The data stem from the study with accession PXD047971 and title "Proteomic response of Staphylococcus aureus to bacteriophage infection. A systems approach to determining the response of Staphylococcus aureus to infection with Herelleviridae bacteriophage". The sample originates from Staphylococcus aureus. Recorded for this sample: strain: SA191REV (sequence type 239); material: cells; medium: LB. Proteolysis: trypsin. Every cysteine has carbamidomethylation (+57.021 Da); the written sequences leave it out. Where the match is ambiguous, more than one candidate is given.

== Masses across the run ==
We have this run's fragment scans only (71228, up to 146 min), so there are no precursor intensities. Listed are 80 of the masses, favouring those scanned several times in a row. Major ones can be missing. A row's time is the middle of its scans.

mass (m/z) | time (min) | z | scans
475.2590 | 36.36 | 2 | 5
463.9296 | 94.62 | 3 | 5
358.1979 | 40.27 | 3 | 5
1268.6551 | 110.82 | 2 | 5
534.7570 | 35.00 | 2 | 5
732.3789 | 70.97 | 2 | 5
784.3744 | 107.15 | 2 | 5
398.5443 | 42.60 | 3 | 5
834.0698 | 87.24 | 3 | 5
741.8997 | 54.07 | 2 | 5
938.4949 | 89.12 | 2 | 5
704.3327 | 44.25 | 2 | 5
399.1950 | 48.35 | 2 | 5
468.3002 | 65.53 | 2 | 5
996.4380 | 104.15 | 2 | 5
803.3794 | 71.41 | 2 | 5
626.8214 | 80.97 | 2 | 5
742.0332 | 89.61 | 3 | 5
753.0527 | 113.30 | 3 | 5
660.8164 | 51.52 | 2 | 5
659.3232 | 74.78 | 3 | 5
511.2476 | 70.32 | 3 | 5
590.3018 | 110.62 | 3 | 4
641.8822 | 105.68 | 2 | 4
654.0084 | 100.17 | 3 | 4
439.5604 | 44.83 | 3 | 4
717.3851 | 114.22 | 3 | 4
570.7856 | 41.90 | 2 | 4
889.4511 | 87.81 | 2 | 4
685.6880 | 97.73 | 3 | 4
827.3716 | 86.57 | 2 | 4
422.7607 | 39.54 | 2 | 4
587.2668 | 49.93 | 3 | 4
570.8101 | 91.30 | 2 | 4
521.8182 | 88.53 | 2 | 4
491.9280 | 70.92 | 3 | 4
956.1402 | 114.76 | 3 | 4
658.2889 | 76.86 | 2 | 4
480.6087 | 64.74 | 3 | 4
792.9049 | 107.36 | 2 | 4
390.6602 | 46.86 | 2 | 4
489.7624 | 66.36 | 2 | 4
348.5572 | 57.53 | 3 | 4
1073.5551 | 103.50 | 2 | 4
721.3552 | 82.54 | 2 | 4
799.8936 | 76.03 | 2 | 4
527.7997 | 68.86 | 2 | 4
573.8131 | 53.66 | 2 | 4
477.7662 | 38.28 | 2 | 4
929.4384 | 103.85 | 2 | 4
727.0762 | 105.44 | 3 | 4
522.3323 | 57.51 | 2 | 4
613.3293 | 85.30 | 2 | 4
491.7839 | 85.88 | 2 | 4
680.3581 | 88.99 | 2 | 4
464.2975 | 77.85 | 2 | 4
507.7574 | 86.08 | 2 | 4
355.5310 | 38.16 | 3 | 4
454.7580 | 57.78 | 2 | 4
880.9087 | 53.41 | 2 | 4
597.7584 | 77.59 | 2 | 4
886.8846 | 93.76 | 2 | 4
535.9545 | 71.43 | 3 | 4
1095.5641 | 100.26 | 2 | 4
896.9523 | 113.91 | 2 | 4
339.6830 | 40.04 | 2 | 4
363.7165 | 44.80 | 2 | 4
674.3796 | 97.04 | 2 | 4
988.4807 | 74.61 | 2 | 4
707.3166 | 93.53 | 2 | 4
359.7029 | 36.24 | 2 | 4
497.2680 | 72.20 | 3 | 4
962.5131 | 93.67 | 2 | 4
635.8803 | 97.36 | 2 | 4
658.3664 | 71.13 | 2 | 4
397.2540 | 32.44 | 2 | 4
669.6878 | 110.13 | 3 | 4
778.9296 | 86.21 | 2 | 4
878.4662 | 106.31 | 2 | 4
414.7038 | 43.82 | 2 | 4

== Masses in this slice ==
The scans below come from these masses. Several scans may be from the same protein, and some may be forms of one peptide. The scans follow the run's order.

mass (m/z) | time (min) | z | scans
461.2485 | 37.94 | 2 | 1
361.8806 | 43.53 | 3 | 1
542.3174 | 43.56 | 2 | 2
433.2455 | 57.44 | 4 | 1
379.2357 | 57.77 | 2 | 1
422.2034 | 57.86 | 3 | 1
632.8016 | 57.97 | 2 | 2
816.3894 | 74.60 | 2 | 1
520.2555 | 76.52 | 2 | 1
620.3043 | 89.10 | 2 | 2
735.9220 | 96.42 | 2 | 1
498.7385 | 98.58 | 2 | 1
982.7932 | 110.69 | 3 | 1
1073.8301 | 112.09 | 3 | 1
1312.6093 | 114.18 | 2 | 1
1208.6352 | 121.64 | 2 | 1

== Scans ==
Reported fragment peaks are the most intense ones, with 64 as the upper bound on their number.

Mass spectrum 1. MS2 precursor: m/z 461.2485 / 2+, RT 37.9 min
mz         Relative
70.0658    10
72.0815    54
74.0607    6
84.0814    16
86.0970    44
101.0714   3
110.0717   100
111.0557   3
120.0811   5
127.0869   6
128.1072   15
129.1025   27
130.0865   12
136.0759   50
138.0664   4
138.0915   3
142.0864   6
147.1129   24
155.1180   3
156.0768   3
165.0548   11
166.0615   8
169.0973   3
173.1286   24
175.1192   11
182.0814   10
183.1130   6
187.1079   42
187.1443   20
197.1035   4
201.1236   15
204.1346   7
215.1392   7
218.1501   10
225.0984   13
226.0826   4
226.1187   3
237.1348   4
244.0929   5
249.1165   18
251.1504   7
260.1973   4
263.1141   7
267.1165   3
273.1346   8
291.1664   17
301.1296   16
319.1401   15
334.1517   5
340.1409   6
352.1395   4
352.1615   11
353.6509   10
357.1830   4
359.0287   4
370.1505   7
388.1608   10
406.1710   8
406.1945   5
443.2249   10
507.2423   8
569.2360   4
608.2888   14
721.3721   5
Fragment ions: y1 147.1129; y2 204.1346; y3 291.1664; y4 406.1945; y5 507.2423; y6 608.2888; y7 721.3721; b2 201.1236; y1-18 129.1025; y1-17 130.0865; y2-17 187.1079; b2-18 183.1130; a2 173.1286; immonium V 72.0815; immonium T 74.0607; immonium K-17 84.0814; immonium L/I 86.0970
Proposed peptide: VTITTDSGK
Confidence in the match: 99%
From: M20/M25/M40 family metallo-hydrolase (GAY51_09285, A0A6A9GVH4)

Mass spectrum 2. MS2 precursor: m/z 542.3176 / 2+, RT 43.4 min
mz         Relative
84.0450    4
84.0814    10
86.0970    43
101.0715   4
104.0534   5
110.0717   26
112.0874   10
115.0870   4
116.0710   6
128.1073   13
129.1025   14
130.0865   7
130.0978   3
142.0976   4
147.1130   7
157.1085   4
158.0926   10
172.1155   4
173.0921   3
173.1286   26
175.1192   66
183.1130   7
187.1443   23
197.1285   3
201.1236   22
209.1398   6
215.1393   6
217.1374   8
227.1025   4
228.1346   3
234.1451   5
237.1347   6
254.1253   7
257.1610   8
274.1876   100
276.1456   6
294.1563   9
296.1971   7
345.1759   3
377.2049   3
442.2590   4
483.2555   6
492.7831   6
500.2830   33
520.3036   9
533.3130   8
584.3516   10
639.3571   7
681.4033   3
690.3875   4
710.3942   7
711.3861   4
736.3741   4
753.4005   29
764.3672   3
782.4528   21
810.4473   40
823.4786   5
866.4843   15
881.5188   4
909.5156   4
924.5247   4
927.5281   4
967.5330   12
Fragment ions: y1 175.1192; y2 274.1876; y4 500.2830; y7^2+ 442.2590; y8^2+ 492.7831; b2 201.1236; b5 584.3516; b6 681.4033; b7 810.4473; b8 909.5156; y1-18 157.1085; y1-17 158.0926; y2-17 257.1610; y4-17 483.2555; y5-17 639.3571; y6-17 753.4005; y6-17^2+ 377.2049; y7-17 866.4843; y8-17 967.5330; b2-18 183.1130; b3-18 296.1971; a2 173.1286; a7 782.4528; a8 881.5188; prec-18^2+ 533.3130; int(TI-28) 187.1443; int(TI-18) 197.1285; int(TI) 215.1393; int(PE) 227.1025; int(IN) 228.1346; immonium E-18 84.0450; immonium L/I 86.0970; immonium R-17 112.0874
Proposed peptide: VTINRPEVR
Confidence in the match: 99%
From: 1,4-dihydroxy-2-naphthoyl-CoA synthase (menB, Q99V48)

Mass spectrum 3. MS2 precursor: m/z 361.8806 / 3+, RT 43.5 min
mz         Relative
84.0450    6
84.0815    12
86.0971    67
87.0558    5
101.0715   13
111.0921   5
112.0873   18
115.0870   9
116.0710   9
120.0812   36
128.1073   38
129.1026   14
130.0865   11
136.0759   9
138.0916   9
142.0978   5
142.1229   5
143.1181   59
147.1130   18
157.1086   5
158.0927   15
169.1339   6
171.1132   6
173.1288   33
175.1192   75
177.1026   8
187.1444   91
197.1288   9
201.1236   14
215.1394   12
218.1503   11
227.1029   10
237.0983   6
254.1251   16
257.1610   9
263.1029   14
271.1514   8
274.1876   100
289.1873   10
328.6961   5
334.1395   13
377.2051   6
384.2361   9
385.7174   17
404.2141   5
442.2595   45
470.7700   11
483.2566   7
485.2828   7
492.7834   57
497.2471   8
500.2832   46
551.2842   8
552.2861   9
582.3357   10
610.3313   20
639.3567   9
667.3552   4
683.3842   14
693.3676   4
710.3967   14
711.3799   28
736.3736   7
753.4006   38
Same neutral mass as scan 2, in a different charge state and at about the same time. Shared peaks include scan 2's b2, y1, y2, y4, y7^2+ and y8^2+.
Fragment ions: y1 175.1192; y2 274.1876; y4 500.2832; y5^2+ 328.6961; y6^2+ 385.7174; y7^2+ 442.2595; y8^2+ 492.7834; b2 201.1236; y1-18 157.1086; y1-17 158.0927; y2-17 257.1610; y4-17 483.2566; y5-17 639.3567; y6-17 753.4006; y6-17^2+ 377.2051; a2 173.1288; int(TI-28) 187.1444; int(TI-18) 197.1288; int(TI) 215.1394; int(PE) 227.1029; int(NR) 271.1514; int(INR) 384.2361; int(TINR) 485.2828; int(NRPE) 497.2471; immonium E-18 84.0450; immonium L/I 86.0971; immonium N 87.0558; immonium R-17 112.0873
Proposed peptide: VTINRPEVR
Confidence in the match: 99%
From: 1,4-dihydroxy-2-naphthoyl-CoA synthase (menB, Q99V48)

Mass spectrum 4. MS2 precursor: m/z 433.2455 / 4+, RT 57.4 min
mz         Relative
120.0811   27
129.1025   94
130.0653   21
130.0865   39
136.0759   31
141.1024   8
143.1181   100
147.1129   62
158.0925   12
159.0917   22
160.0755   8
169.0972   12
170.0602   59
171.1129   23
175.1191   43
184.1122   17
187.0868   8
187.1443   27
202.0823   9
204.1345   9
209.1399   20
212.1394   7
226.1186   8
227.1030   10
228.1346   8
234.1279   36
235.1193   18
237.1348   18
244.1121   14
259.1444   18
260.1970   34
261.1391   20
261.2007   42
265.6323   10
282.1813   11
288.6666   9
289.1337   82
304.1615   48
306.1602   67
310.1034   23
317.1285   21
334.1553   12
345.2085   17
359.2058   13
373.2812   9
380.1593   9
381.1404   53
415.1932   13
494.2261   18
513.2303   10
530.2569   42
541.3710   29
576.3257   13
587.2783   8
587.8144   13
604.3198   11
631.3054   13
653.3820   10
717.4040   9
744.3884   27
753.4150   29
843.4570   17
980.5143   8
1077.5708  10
Fragment ions: y1 175.1191; y2 304.1615; y4 530.2569; y4^2+ 265.6323; y5 631.3054; y6 744.3884; y7 843.4570; y8 980.5143; y9 1077.5708; y10^2+ 587.8144; b2 171.1129; y1-17 158.0925; y3-18 415.1932; y4-17 513.2303; a2 143.1181
Proposed peptide: GIIGSKPPHVLTPEER
Confidence in the match: 99%
From: M20/M25/M40 family metallo-hydrolase (GAY51_09285, A0A6A9GVH4)

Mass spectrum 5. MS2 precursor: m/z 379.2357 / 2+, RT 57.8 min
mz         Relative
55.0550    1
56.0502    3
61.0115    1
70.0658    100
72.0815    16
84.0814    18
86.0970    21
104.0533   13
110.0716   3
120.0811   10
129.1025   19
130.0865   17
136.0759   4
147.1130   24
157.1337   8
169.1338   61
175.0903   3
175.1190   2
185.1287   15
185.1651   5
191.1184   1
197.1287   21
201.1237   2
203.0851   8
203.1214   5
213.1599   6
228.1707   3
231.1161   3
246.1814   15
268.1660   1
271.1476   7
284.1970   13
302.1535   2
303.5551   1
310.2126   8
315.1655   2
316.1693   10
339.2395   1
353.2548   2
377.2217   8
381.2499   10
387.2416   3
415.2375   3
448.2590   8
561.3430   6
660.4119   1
Fragment ions: y1 147.1130; y2 246.1814; y3 377.2217; y4 448.2590; y5 561.3430; y6 660.4119; b2 197.1287; b3 310.2126; b4 381.2499; y1-18 129.1025; y1-17 130.0865; y2-18 228.1707; a2 169.1338; a4 353.2548; int(IA-28) 157.1337; int(AM-28) 175.0903; int(IA) 185.1287; int(VI-28) 185.1651; int(AM) 203.0851; int(MV-28) 203.1214; int(VI) 213.1599; int(MV) 231.1161; int(VIA) 284.1970; int(AMV) 302.1535; int(IAM) 316.1693; int(VIAM) 415.2375; immonium P 70.0658; immonium V 72.0815; immonium K-17 84.0814; immonium L/I 86.0970; immonium M 104.0533
Proposed peptide: PVIAMVK
Confidence in the match: 99%
From: 1,4-dihydroxy-2-naphthoyl-CoA synthase (menB, Q99V48)

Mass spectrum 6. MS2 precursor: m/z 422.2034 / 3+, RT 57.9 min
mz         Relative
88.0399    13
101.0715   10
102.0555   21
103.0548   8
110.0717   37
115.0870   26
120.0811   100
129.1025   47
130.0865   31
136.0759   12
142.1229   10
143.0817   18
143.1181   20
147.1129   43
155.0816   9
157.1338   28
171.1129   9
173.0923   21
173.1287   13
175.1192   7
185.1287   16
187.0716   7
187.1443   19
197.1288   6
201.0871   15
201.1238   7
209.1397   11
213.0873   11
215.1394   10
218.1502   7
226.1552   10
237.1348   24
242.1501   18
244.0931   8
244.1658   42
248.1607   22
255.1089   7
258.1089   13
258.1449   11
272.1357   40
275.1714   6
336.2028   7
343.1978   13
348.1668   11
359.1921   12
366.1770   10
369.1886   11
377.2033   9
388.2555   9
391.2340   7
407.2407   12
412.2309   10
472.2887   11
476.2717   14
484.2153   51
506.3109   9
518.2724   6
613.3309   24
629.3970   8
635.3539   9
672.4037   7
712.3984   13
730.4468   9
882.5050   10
Fragment ions: y1 147.1129; y2 244.1658; y3 391.2340; b2 272.1357; b3 369.1886; b4 484.2153; y1-18 129.1025; y1-17 130.0865; y2-18 226.1552; b2-17 255.1089; immonium D 88.0399; immonium Q 101.0715; immonium F 120.0811
Proposed peptide: RDPDFDQFPK
Confidence in the match: 99%
From: 1,4-dihydroxy-2-naphthoyl-CoA synthase (menB, Q99V48)
Another precursor seems to contribute: IAAEGLVHVETK [z=3] - b2 185.1287; y2 248.1607; y3 377.2033; y4 476.2717; y5 613.3309; y6 712.3984; y8 882.5050

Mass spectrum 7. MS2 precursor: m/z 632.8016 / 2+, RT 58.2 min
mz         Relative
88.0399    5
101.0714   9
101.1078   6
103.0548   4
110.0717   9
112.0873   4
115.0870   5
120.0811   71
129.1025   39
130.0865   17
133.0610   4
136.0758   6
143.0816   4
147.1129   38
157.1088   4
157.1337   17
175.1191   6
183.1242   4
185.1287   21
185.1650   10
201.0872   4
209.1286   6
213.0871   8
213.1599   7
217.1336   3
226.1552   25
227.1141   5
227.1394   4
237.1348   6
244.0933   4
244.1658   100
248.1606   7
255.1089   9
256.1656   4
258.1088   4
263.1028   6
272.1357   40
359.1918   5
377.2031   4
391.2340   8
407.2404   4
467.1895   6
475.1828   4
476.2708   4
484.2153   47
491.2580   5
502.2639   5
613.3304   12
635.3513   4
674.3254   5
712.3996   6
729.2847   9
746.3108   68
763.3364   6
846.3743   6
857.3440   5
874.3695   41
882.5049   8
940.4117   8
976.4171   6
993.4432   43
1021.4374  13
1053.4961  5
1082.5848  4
Same neutral mass as scan 6, at another charge and at about the same time. Recurring here: scan 6's b2, b4, y1, y2 and y3.
Fragment ions: y1 147.1129; y2 244.1658; y3 391.2340; b2 272.1357; b4 484.2153; b6 746.3108; b7 874.3695; b8 1021.4374; y1-18 129.1025; y1-17 130.0865; y2-18 226.1552; y2-17 227.1394; y4-17 502.2639; b2-17 255.1089; b4-17 467.1895; b6-17 729.2847; b7-17 857.3440; a7 846.3743; a8 993.4432; int(DP) 213.0871; int(DQ) 244.0933; int(DF) 263.1028; int(DPDF) 475.1828; immonium D 88.0399; immonium Q 101.0714; immonium K 101.1078; immonium R-17 112.0873; immonium F 120.0811
Proposed peptide: RDPDFDQFPK
Confidence in the match: 99%
From: 1,4-dihydroxy-2-naphthoyl-CoA synthase (menB, Q99V48)

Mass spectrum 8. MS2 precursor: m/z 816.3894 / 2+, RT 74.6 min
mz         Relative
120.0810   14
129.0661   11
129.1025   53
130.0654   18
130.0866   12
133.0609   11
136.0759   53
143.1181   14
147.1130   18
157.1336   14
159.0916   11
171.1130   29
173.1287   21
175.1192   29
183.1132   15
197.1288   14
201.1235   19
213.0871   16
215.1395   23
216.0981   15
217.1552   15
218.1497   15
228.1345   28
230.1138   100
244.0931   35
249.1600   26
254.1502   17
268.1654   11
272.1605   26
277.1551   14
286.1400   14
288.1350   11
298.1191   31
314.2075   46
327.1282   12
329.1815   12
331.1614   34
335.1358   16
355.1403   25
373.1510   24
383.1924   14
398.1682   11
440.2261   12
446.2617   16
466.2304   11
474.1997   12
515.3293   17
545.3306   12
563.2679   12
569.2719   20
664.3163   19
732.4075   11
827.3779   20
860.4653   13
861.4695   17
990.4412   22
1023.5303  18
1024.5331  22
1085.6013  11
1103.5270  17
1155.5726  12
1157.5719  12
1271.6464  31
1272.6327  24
Fragment ions: y1 147.1130; y2 218.1497; y5 563.2679; y6 664.3163; y7 827.3779; y8 990.4412; y9 1103.5270; b2 129.0661; b3 244.0931; y1-18 129.1025; y1-17 130.0866; y2-17 201.1235; y3-18 329.1815; b5-18 398.1682; a3 216.0981; immonium Y 136.0759
Proposed peptide: AGDATLLYYTTDEAK
Confidence in the match: 99%
From: 1,4-dihydroxy-2-naphthoyl-CoA synthase (menB, Q99V48)

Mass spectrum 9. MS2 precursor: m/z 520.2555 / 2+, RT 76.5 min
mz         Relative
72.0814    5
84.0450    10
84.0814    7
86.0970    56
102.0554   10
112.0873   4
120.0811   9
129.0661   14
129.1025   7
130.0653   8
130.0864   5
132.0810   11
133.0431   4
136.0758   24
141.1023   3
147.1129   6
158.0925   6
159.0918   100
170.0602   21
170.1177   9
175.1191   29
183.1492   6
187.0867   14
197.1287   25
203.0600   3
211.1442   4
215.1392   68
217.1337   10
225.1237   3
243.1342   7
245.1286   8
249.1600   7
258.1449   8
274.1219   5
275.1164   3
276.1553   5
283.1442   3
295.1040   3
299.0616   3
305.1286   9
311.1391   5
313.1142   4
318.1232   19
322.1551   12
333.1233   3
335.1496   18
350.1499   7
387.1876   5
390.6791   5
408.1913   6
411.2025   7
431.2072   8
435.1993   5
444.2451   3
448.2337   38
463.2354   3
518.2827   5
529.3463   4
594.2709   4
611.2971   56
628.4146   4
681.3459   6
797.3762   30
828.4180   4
Fragment ions: y1 175.1191; y2 335.1496; y3 448.2337; y4 611.2971; y5 797.3762; b2 243.1342; y1-17 158.0925; y2-17 318.1232; y3-17 431.2072; y4-17 594.2709; y5-17^2+ 390.6791; b2-18 225.1237; b3-18 411.2025; a1 102.0554; a2 215.1392; int(LC) 274.1219; int(WY-28) 322.1551; int(WY) 350.1499; int(IWY) 463.2354; immonium E-18 84.0450; immonium L/I 86.0970; immonium R-17 112.0873; immonium C(cam) 133.0431; immonium Y 136.0758; immonium W 159.0918
Proposed peptide: EIWYLCR
Confidence in the match: 99%
From: 1,4-dihydroxy-2-naphthoyl-CoA synthase (menB, Q99V48)

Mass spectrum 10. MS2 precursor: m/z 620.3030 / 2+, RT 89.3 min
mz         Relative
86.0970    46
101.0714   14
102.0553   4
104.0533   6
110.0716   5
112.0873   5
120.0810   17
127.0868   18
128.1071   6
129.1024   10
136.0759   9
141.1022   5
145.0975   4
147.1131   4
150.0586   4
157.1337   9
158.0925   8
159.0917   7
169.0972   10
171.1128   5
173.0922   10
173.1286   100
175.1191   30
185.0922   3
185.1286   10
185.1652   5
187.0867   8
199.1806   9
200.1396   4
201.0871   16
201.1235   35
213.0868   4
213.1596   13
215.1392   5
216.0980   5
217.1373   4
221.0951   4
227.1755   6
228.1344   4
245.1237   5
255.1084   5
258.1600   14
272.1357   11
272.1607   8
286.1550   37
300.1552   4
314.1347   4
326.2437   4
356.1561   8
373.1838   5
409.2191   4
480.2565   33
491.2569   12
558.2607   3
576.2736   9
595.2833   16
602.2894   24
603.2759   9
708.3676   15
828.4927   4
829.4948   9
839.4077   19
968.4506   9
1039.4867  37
Fragment ions: y1 175.1191; y3 409.2191; y4 480.2565; y5 595.2833; y6 708.3676; y7 839.4077; y8 968.4506; y9 1039.4867; b2 201.1235; b3 272.1607; y1-17 158.0925; y2-17 245.1237; a2 173.1286; int(VA) 171.1128; int(AE-28) 173.0922; int(AE) 201.0871; int(VAE) 300.1552; immonium L/I 86.0970; immonium E 102.0553; immonium M 104.0533; immonium R-17 112.0873; immonium F 120.0810
Proposed peptide: TVAEMIDAFSR
Confidence in the match: 99%
From: 1,4-dihydroxy-2-naphthoyl-CoA synthase (menB, Q99V48)

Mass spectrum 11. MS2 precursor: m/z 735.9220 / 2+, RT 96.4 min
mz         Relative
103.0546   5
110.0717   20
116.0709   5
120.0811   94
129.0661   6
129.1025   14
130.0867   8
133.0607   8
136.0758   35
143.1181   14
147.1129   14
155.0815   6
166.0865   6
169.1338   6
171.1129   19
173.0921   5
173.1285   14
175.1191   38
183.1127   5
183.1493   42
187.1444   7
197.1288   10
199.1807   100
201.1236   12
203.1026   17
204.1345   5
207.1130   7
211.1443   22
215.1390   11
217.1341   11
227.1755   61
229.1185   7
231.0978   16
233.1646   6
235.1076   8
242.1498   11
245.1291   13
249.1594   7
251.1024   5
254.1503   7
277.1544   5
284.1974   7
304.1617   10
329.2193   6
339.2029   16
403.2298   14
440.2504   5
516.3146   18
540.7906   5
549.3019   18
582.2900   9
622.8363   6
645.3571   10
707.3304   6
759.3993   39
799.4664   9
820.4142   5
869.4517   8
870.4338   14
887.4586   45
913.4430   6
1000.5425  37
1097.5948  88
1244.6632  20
Fragment ions: y1 175.1191; y2 304.1617; y3 403.2298; y4 516.3146; y5 645.3571; y6 759.3993; y7 887.4586; y8 1000.5425; y9 1097.5948; y9^2+ 549.3019; y10 1244.6632; y10^2+ 622.8363; b2 227.1755; y7-18 869.4517; y7-17 870.4338; y9-17^2+ 540.7906; a2 199.1807; int(PL-28) 183.1493; int(VE-28) 201.1236; int(PL) 211.1443; int(FP-28) 217.1341; int(VE) 229.1185; int(LQ) 242.1498; int(FP) 245.1291; int(PLQ) 339.2029; int(PLQNE) 582.2900; immonium F 120.0811
Proposed peptide: LIFPLQNEIVER
Confidence in the match: 99%
From: Sensor histidine kinase GraS (graS, Q99VW1)

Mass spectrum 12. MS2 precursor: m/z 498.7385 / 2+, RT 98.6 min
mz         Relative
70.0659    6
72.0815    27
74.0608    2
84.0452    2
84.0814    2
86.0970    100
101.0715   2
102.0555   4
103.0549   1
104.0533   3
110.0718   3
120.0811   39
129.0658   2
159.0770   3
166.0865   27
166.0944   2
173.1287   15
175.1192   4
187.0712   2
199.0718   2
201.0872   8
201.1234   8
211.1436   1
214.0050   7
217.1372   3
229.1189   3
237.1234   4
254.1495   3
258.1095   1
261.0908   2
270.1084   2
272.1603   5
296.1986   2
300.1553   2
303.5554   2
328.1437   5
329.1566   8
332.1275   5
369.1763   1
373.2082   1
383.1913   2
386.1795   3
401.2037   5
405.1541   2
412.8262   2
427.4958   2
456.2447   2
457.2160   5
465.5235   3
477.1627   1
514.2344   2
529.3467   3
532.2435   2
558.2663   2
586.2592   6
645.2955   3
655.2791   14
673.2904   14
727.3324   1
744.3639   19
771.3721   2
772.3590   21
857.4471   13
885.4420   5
Relative to scan 10, this peptide measures about 243.13 Da lighter. Shared peaks include that scan's b2 and b3. Shifted by that mass: that scan's y3 to 166.0865 (y1 here), y4 to 237.1234 (y2 here).
Fragment ions: y1 166.0865; y2 237.1234; b2 201.1234; b3 272.1603; b4 401.2037; b5 532.2435; b3-18 254.1495; b4-18 383.1913; b5-18 514.2344; a1 74.0608; a2 173.1287; a4 373.2082; int(DA-28) 159.0770; int(DA) 187.0712; int(AE) 201.0872; int(ID) 229.1189; int(EM) 261.0908; int(VAE) 300.1553; int(AEM) 332.1275; immonium V 72.0815; immonium E-18 84.0452; immonium L/I 86.0970; immonium E 102.0555; immonium M 104.0533; immonium F 120.0811
Proposed peptide: TVAEMIDAF
Confidence in the match: 99%
From: 1,4-dihydroxy-2-naphthoyl-CoA synthase (menB, Q99V48)

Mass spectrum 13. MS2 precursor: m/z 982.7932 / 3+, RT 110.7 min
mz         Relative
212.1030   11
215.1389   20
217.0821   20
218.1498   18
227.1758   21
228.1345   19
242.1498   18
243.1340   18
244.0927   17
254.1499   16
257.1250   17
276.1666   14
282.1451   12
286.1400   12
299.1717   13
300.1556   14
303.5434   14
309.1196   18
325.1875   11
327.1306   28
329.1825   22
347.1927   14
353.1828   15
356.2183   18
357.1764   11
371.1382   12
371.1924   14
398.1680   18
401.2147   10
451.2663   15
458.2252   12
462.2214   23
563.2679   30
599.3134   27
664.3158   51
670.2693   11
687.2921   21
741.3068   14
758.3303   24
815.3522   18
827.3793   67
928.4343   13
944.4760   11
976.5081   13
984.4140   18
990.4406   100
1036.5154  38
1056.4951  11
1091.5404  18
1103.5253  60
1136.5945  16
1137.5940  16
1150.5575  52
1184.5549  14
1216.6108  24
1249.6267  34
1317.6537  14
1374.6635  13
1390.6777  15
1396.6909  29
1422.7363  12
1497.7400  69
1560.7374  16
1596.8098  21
Against scan 8, the neutral mass is about 1314.59 Da heavier. Shared peaks include that scan's y2, y5, y6, y7, y8 and y9.
Fragment ions: y2 218.1498; y3 347.1927; y4 462.2214; y5 563.2679; y6 664.3158; y7 827.3793; y8 990.4406; y9 1103.5253; y10 1216.6108; y11 1317.6537; y14 1560.7374; b7 687.2921; b8 758.3303; b9 815.3522; b10 928.4343; b11 1056.4951; b12 1184.5549; y3-18 329.1825; b7-17 670.2693; b8-17 741.3068; int(TL) 215.1389; int(DT) 217.0821; int(LL) 227.1758; int(LQ) 242.1498; int(AGD) 244.0927; int(QQ) 257.1250; int(DGL) 286.1400; int(GLQ) 299.1717; int(DGLA) 357.1764
Proposed peptide: NADTDGLAGLQQMAGDATLLYYTTDEAK
Confidence in the match: 99%
From: 1,4-dihydroxy-2-naphthoyl-CoA synthase (menB, Q99V48)

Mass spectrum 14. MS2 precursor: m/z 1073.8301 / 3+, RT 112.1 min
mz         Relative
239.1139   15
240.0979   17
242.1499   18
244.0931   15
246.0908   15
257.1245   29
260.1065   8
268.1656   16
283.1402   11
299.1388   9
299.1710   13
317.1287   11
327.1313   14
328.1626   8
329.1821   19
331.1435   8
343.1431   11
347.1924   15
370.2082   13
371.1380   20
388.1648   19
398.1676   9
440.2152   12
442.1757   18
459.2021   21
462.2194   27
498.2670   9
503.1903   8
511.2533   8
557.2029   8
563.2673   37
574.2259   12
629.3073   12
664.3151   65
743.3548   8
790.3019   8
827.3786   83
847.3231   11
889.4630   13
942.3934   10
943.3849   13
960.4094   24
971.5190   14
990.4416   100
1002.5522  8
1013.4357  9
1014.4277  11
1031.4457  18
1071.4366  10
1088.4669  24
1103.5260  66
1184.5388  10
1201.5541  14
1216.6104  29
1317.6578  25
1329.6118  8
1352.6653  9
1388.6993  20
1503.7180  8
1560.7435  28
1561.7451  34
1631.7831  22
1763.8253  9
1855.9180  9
Against scan 13, the neutral mass is about 273.11 Da heavier. The peaks in common include scan 13's y5, y6, y7, y8, y9, y10, y11 and y14. Shifted by that mass: scan 13's b7 to 960.4094 (b10 here), b8 to 1031.4457 (b11 here), b9 to 1088.4669 (b12 here), b10 to 1201.5541 (b13 here), b11 to 1329.6118 (b14 here).
Fragment ions: y3 347.1924; y4 462.2194; y5 563.2673; y6 664.3151; y7 827.3786; y8 990.4416; y9 1103.5260; y10 1216.6104; y11 1317.6578; y12 1388.6993; y13 1503.7180; y14 1560.7435; y15 1631.7831; b4 388.1648; b5 459.2021; b6 574.2259; b8 790.3019; b9 847.3231; b10 960.4094; b11 1031.4457; b12 1088.4669; b13 1201.5541; b14 1329.6118; y3-18 329.1821; y13-18^2+ 743.3548; b4-17 371.1380; b5-17 442.1757; b6-17 557.2029; b10-18 942.3934; b10-17 943.3849; b11-18 1013.4357; b11-17 1014.4277; b12-17 1071.4366; int(LQ) 242.1499; int(AGD) 244.0931; int(MN) 246.0908; int(QQ) 257.1245; int(QM) 260.1065; int(YY-28) 299.1388; int(GLQ) 299.1710; int(AMN) 317.1287; int(YY) 327.1313; int(QMA) 331.1435; int(LQQ) 370.2082; int(LYY) 440.2152; y14 M+1 1561.7451
Proposed peptide: AAMNADTDGLAGLQQMAGDATLLYYTTDEAK
Confidence in the match: 98%
From: 1,4-dihydroxy-2-naphthoyl-CoA synthase (menB, Q99V48)

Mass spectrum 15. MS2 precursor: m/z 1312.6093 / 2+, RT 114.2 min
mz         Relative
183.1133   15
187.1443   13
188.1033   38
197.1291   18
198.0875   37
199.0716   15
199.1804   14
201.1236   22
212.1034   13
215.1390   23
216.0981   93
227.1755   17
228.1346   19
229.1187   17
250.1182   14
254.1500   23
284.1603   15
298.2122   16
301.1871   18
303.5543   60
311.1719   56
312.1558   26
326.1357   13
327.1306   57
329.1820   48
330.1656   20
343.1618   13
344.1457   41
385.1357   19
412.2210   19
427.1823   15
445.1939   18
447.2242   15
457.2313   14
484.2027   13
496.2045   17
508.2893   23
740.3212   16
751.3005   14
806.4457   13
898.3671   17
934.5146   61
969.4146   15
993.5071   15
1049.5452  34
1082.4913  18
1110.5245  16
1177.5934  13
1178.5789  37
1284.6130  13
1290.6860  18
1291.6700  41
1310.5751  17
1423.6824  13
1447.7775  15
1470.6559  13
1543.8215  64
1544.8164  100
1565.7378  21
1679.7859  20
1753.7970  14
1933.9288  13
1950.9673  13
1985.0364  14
Fragment ions: y4 447.2242; y7 751.3005; y8 898.3671; y9 969.4146; y10 1082.4913; y17 1753.7970; b7-18 740.3212
Proposed peptide: DDQNVSVIVLTGEGDLAFCSGGDQK
Confidence in the match: 90%
From: 1,4-dihydroxy-2-naphthoyl-CoA synthase (menB, Q99V48)

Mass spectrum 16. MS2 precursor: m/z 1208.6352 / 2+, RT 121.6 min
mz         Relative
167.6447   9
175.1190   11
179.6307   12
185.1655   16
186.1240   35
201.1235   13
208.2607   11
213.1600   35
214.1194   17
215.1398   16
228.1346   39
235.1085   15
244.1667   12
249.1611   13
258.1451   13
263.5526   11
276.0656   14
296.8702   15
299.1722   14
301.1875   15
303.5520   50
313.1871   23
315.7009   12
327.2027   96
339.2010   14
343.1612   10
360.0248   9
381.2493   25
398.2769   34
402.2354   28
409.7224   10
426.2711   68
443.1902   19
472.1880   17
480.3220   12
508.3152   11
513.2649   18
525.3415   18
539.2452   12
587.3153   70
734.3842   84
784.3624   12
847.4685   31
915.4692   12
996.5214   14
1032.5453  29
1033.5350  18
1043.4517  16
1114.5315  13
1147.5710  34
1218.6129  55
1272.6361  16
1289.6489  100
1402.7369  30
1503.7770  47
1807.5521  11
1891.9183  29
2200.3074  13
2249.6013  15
Fragment ions: y2 244.1667; y3 301.1875; y4 402.2354; y6 587.3153; y7 734.3842; y8 847.4685; y10 1032.5453; y11 1147.5710; y12 1218.6129; y13 1289.6489; y14 1402.7369; y15 1503.7770; y18 1891.9183; b2 213.1600; b3 327.2027; b4 426.2711; b5 525.3415; y5-17 513.2649; b5-17 508.3152; b9-18 996.5214; a2 185.1655; a4 398.2769; int(NV-28) 186.1240; int(NV) 214.1194; int(LT) 215.1398; int(LN) 228.1346; int(CD) 276.0656; int(NAI) 299.1722; int(NVV) 313.1871
Proposed peptide: VLNVVCDLTIAADNAIFGQTGPK
Confidence in the match: 99%
From: 1,4-dihydroxy-2-naphthoyl-CoA synthase (menB, Q99V48)

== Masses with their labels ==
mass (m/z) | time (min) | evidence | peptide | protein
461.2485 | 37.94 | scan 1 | VTITTDSGK | M20/M25/M40 family metallo-hydrolase (A0A6A9GVH4)
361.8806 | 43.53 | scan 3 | VTINRPEVR | menB
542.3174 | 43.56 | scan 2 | VTINRPEVR | menB
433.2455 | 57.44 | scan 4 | GIIGSKPPHVLTPEER | M20/M25/M40 family metallo-hydrolase (A0A6A9GVH4)
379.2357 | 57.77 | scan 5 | PVIAMVK | menB
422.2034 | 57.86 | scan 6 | RDPDFDQFPK | menB
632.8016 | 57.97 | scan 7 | RDPDFDQFPK | menB
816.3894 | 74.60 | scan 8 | AGDATLLYYTTDEAK | menB
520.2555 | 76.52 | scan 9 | EIWYLCR | menB
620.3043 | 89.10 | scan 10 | TVAEMIDAFSR | menB
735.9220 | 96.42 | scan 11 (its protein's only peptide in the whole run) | LIFPLQNEIVER | graS (rests on one peptide)
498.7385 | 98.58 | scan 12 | TVAEMIDAF | menB
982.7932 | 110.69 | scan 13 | NADTDGLAGLQQMAGDATLLYYTTDEAK | menB
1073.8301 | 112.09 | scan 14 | AAMNADTDGLAGLQQMAGDATLLYYTTDEAK | menB
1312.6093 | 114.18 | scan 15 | DDQNVSVIVLTGEGDLAFCSGGDQK | menB
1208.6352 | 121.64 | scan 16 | VLNVVCDLTIAADNAIFGQTGPK | menB

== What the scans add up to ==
- Scans 1 and 4: 2 peptides of M20/M25/M40 family metallo-hydrolase (GAY51_09285, A0A6A9GVH4). These scans cover residues 100-108 and 112-127 of its 358 residues.
- Scans 2, 3, 5, 6, 7, 8, 9, 10, 12, 13, 14, 15 and 16: 11 peptides of 1,4-dihydroxy-2-naphthoyl-CoA synthase (menB, Q99V48). These scans cover residues 26-34, 41-51, 54-78, 109-115, 124-146, 170-176, 222-252 and 262-271 of its 273 residues.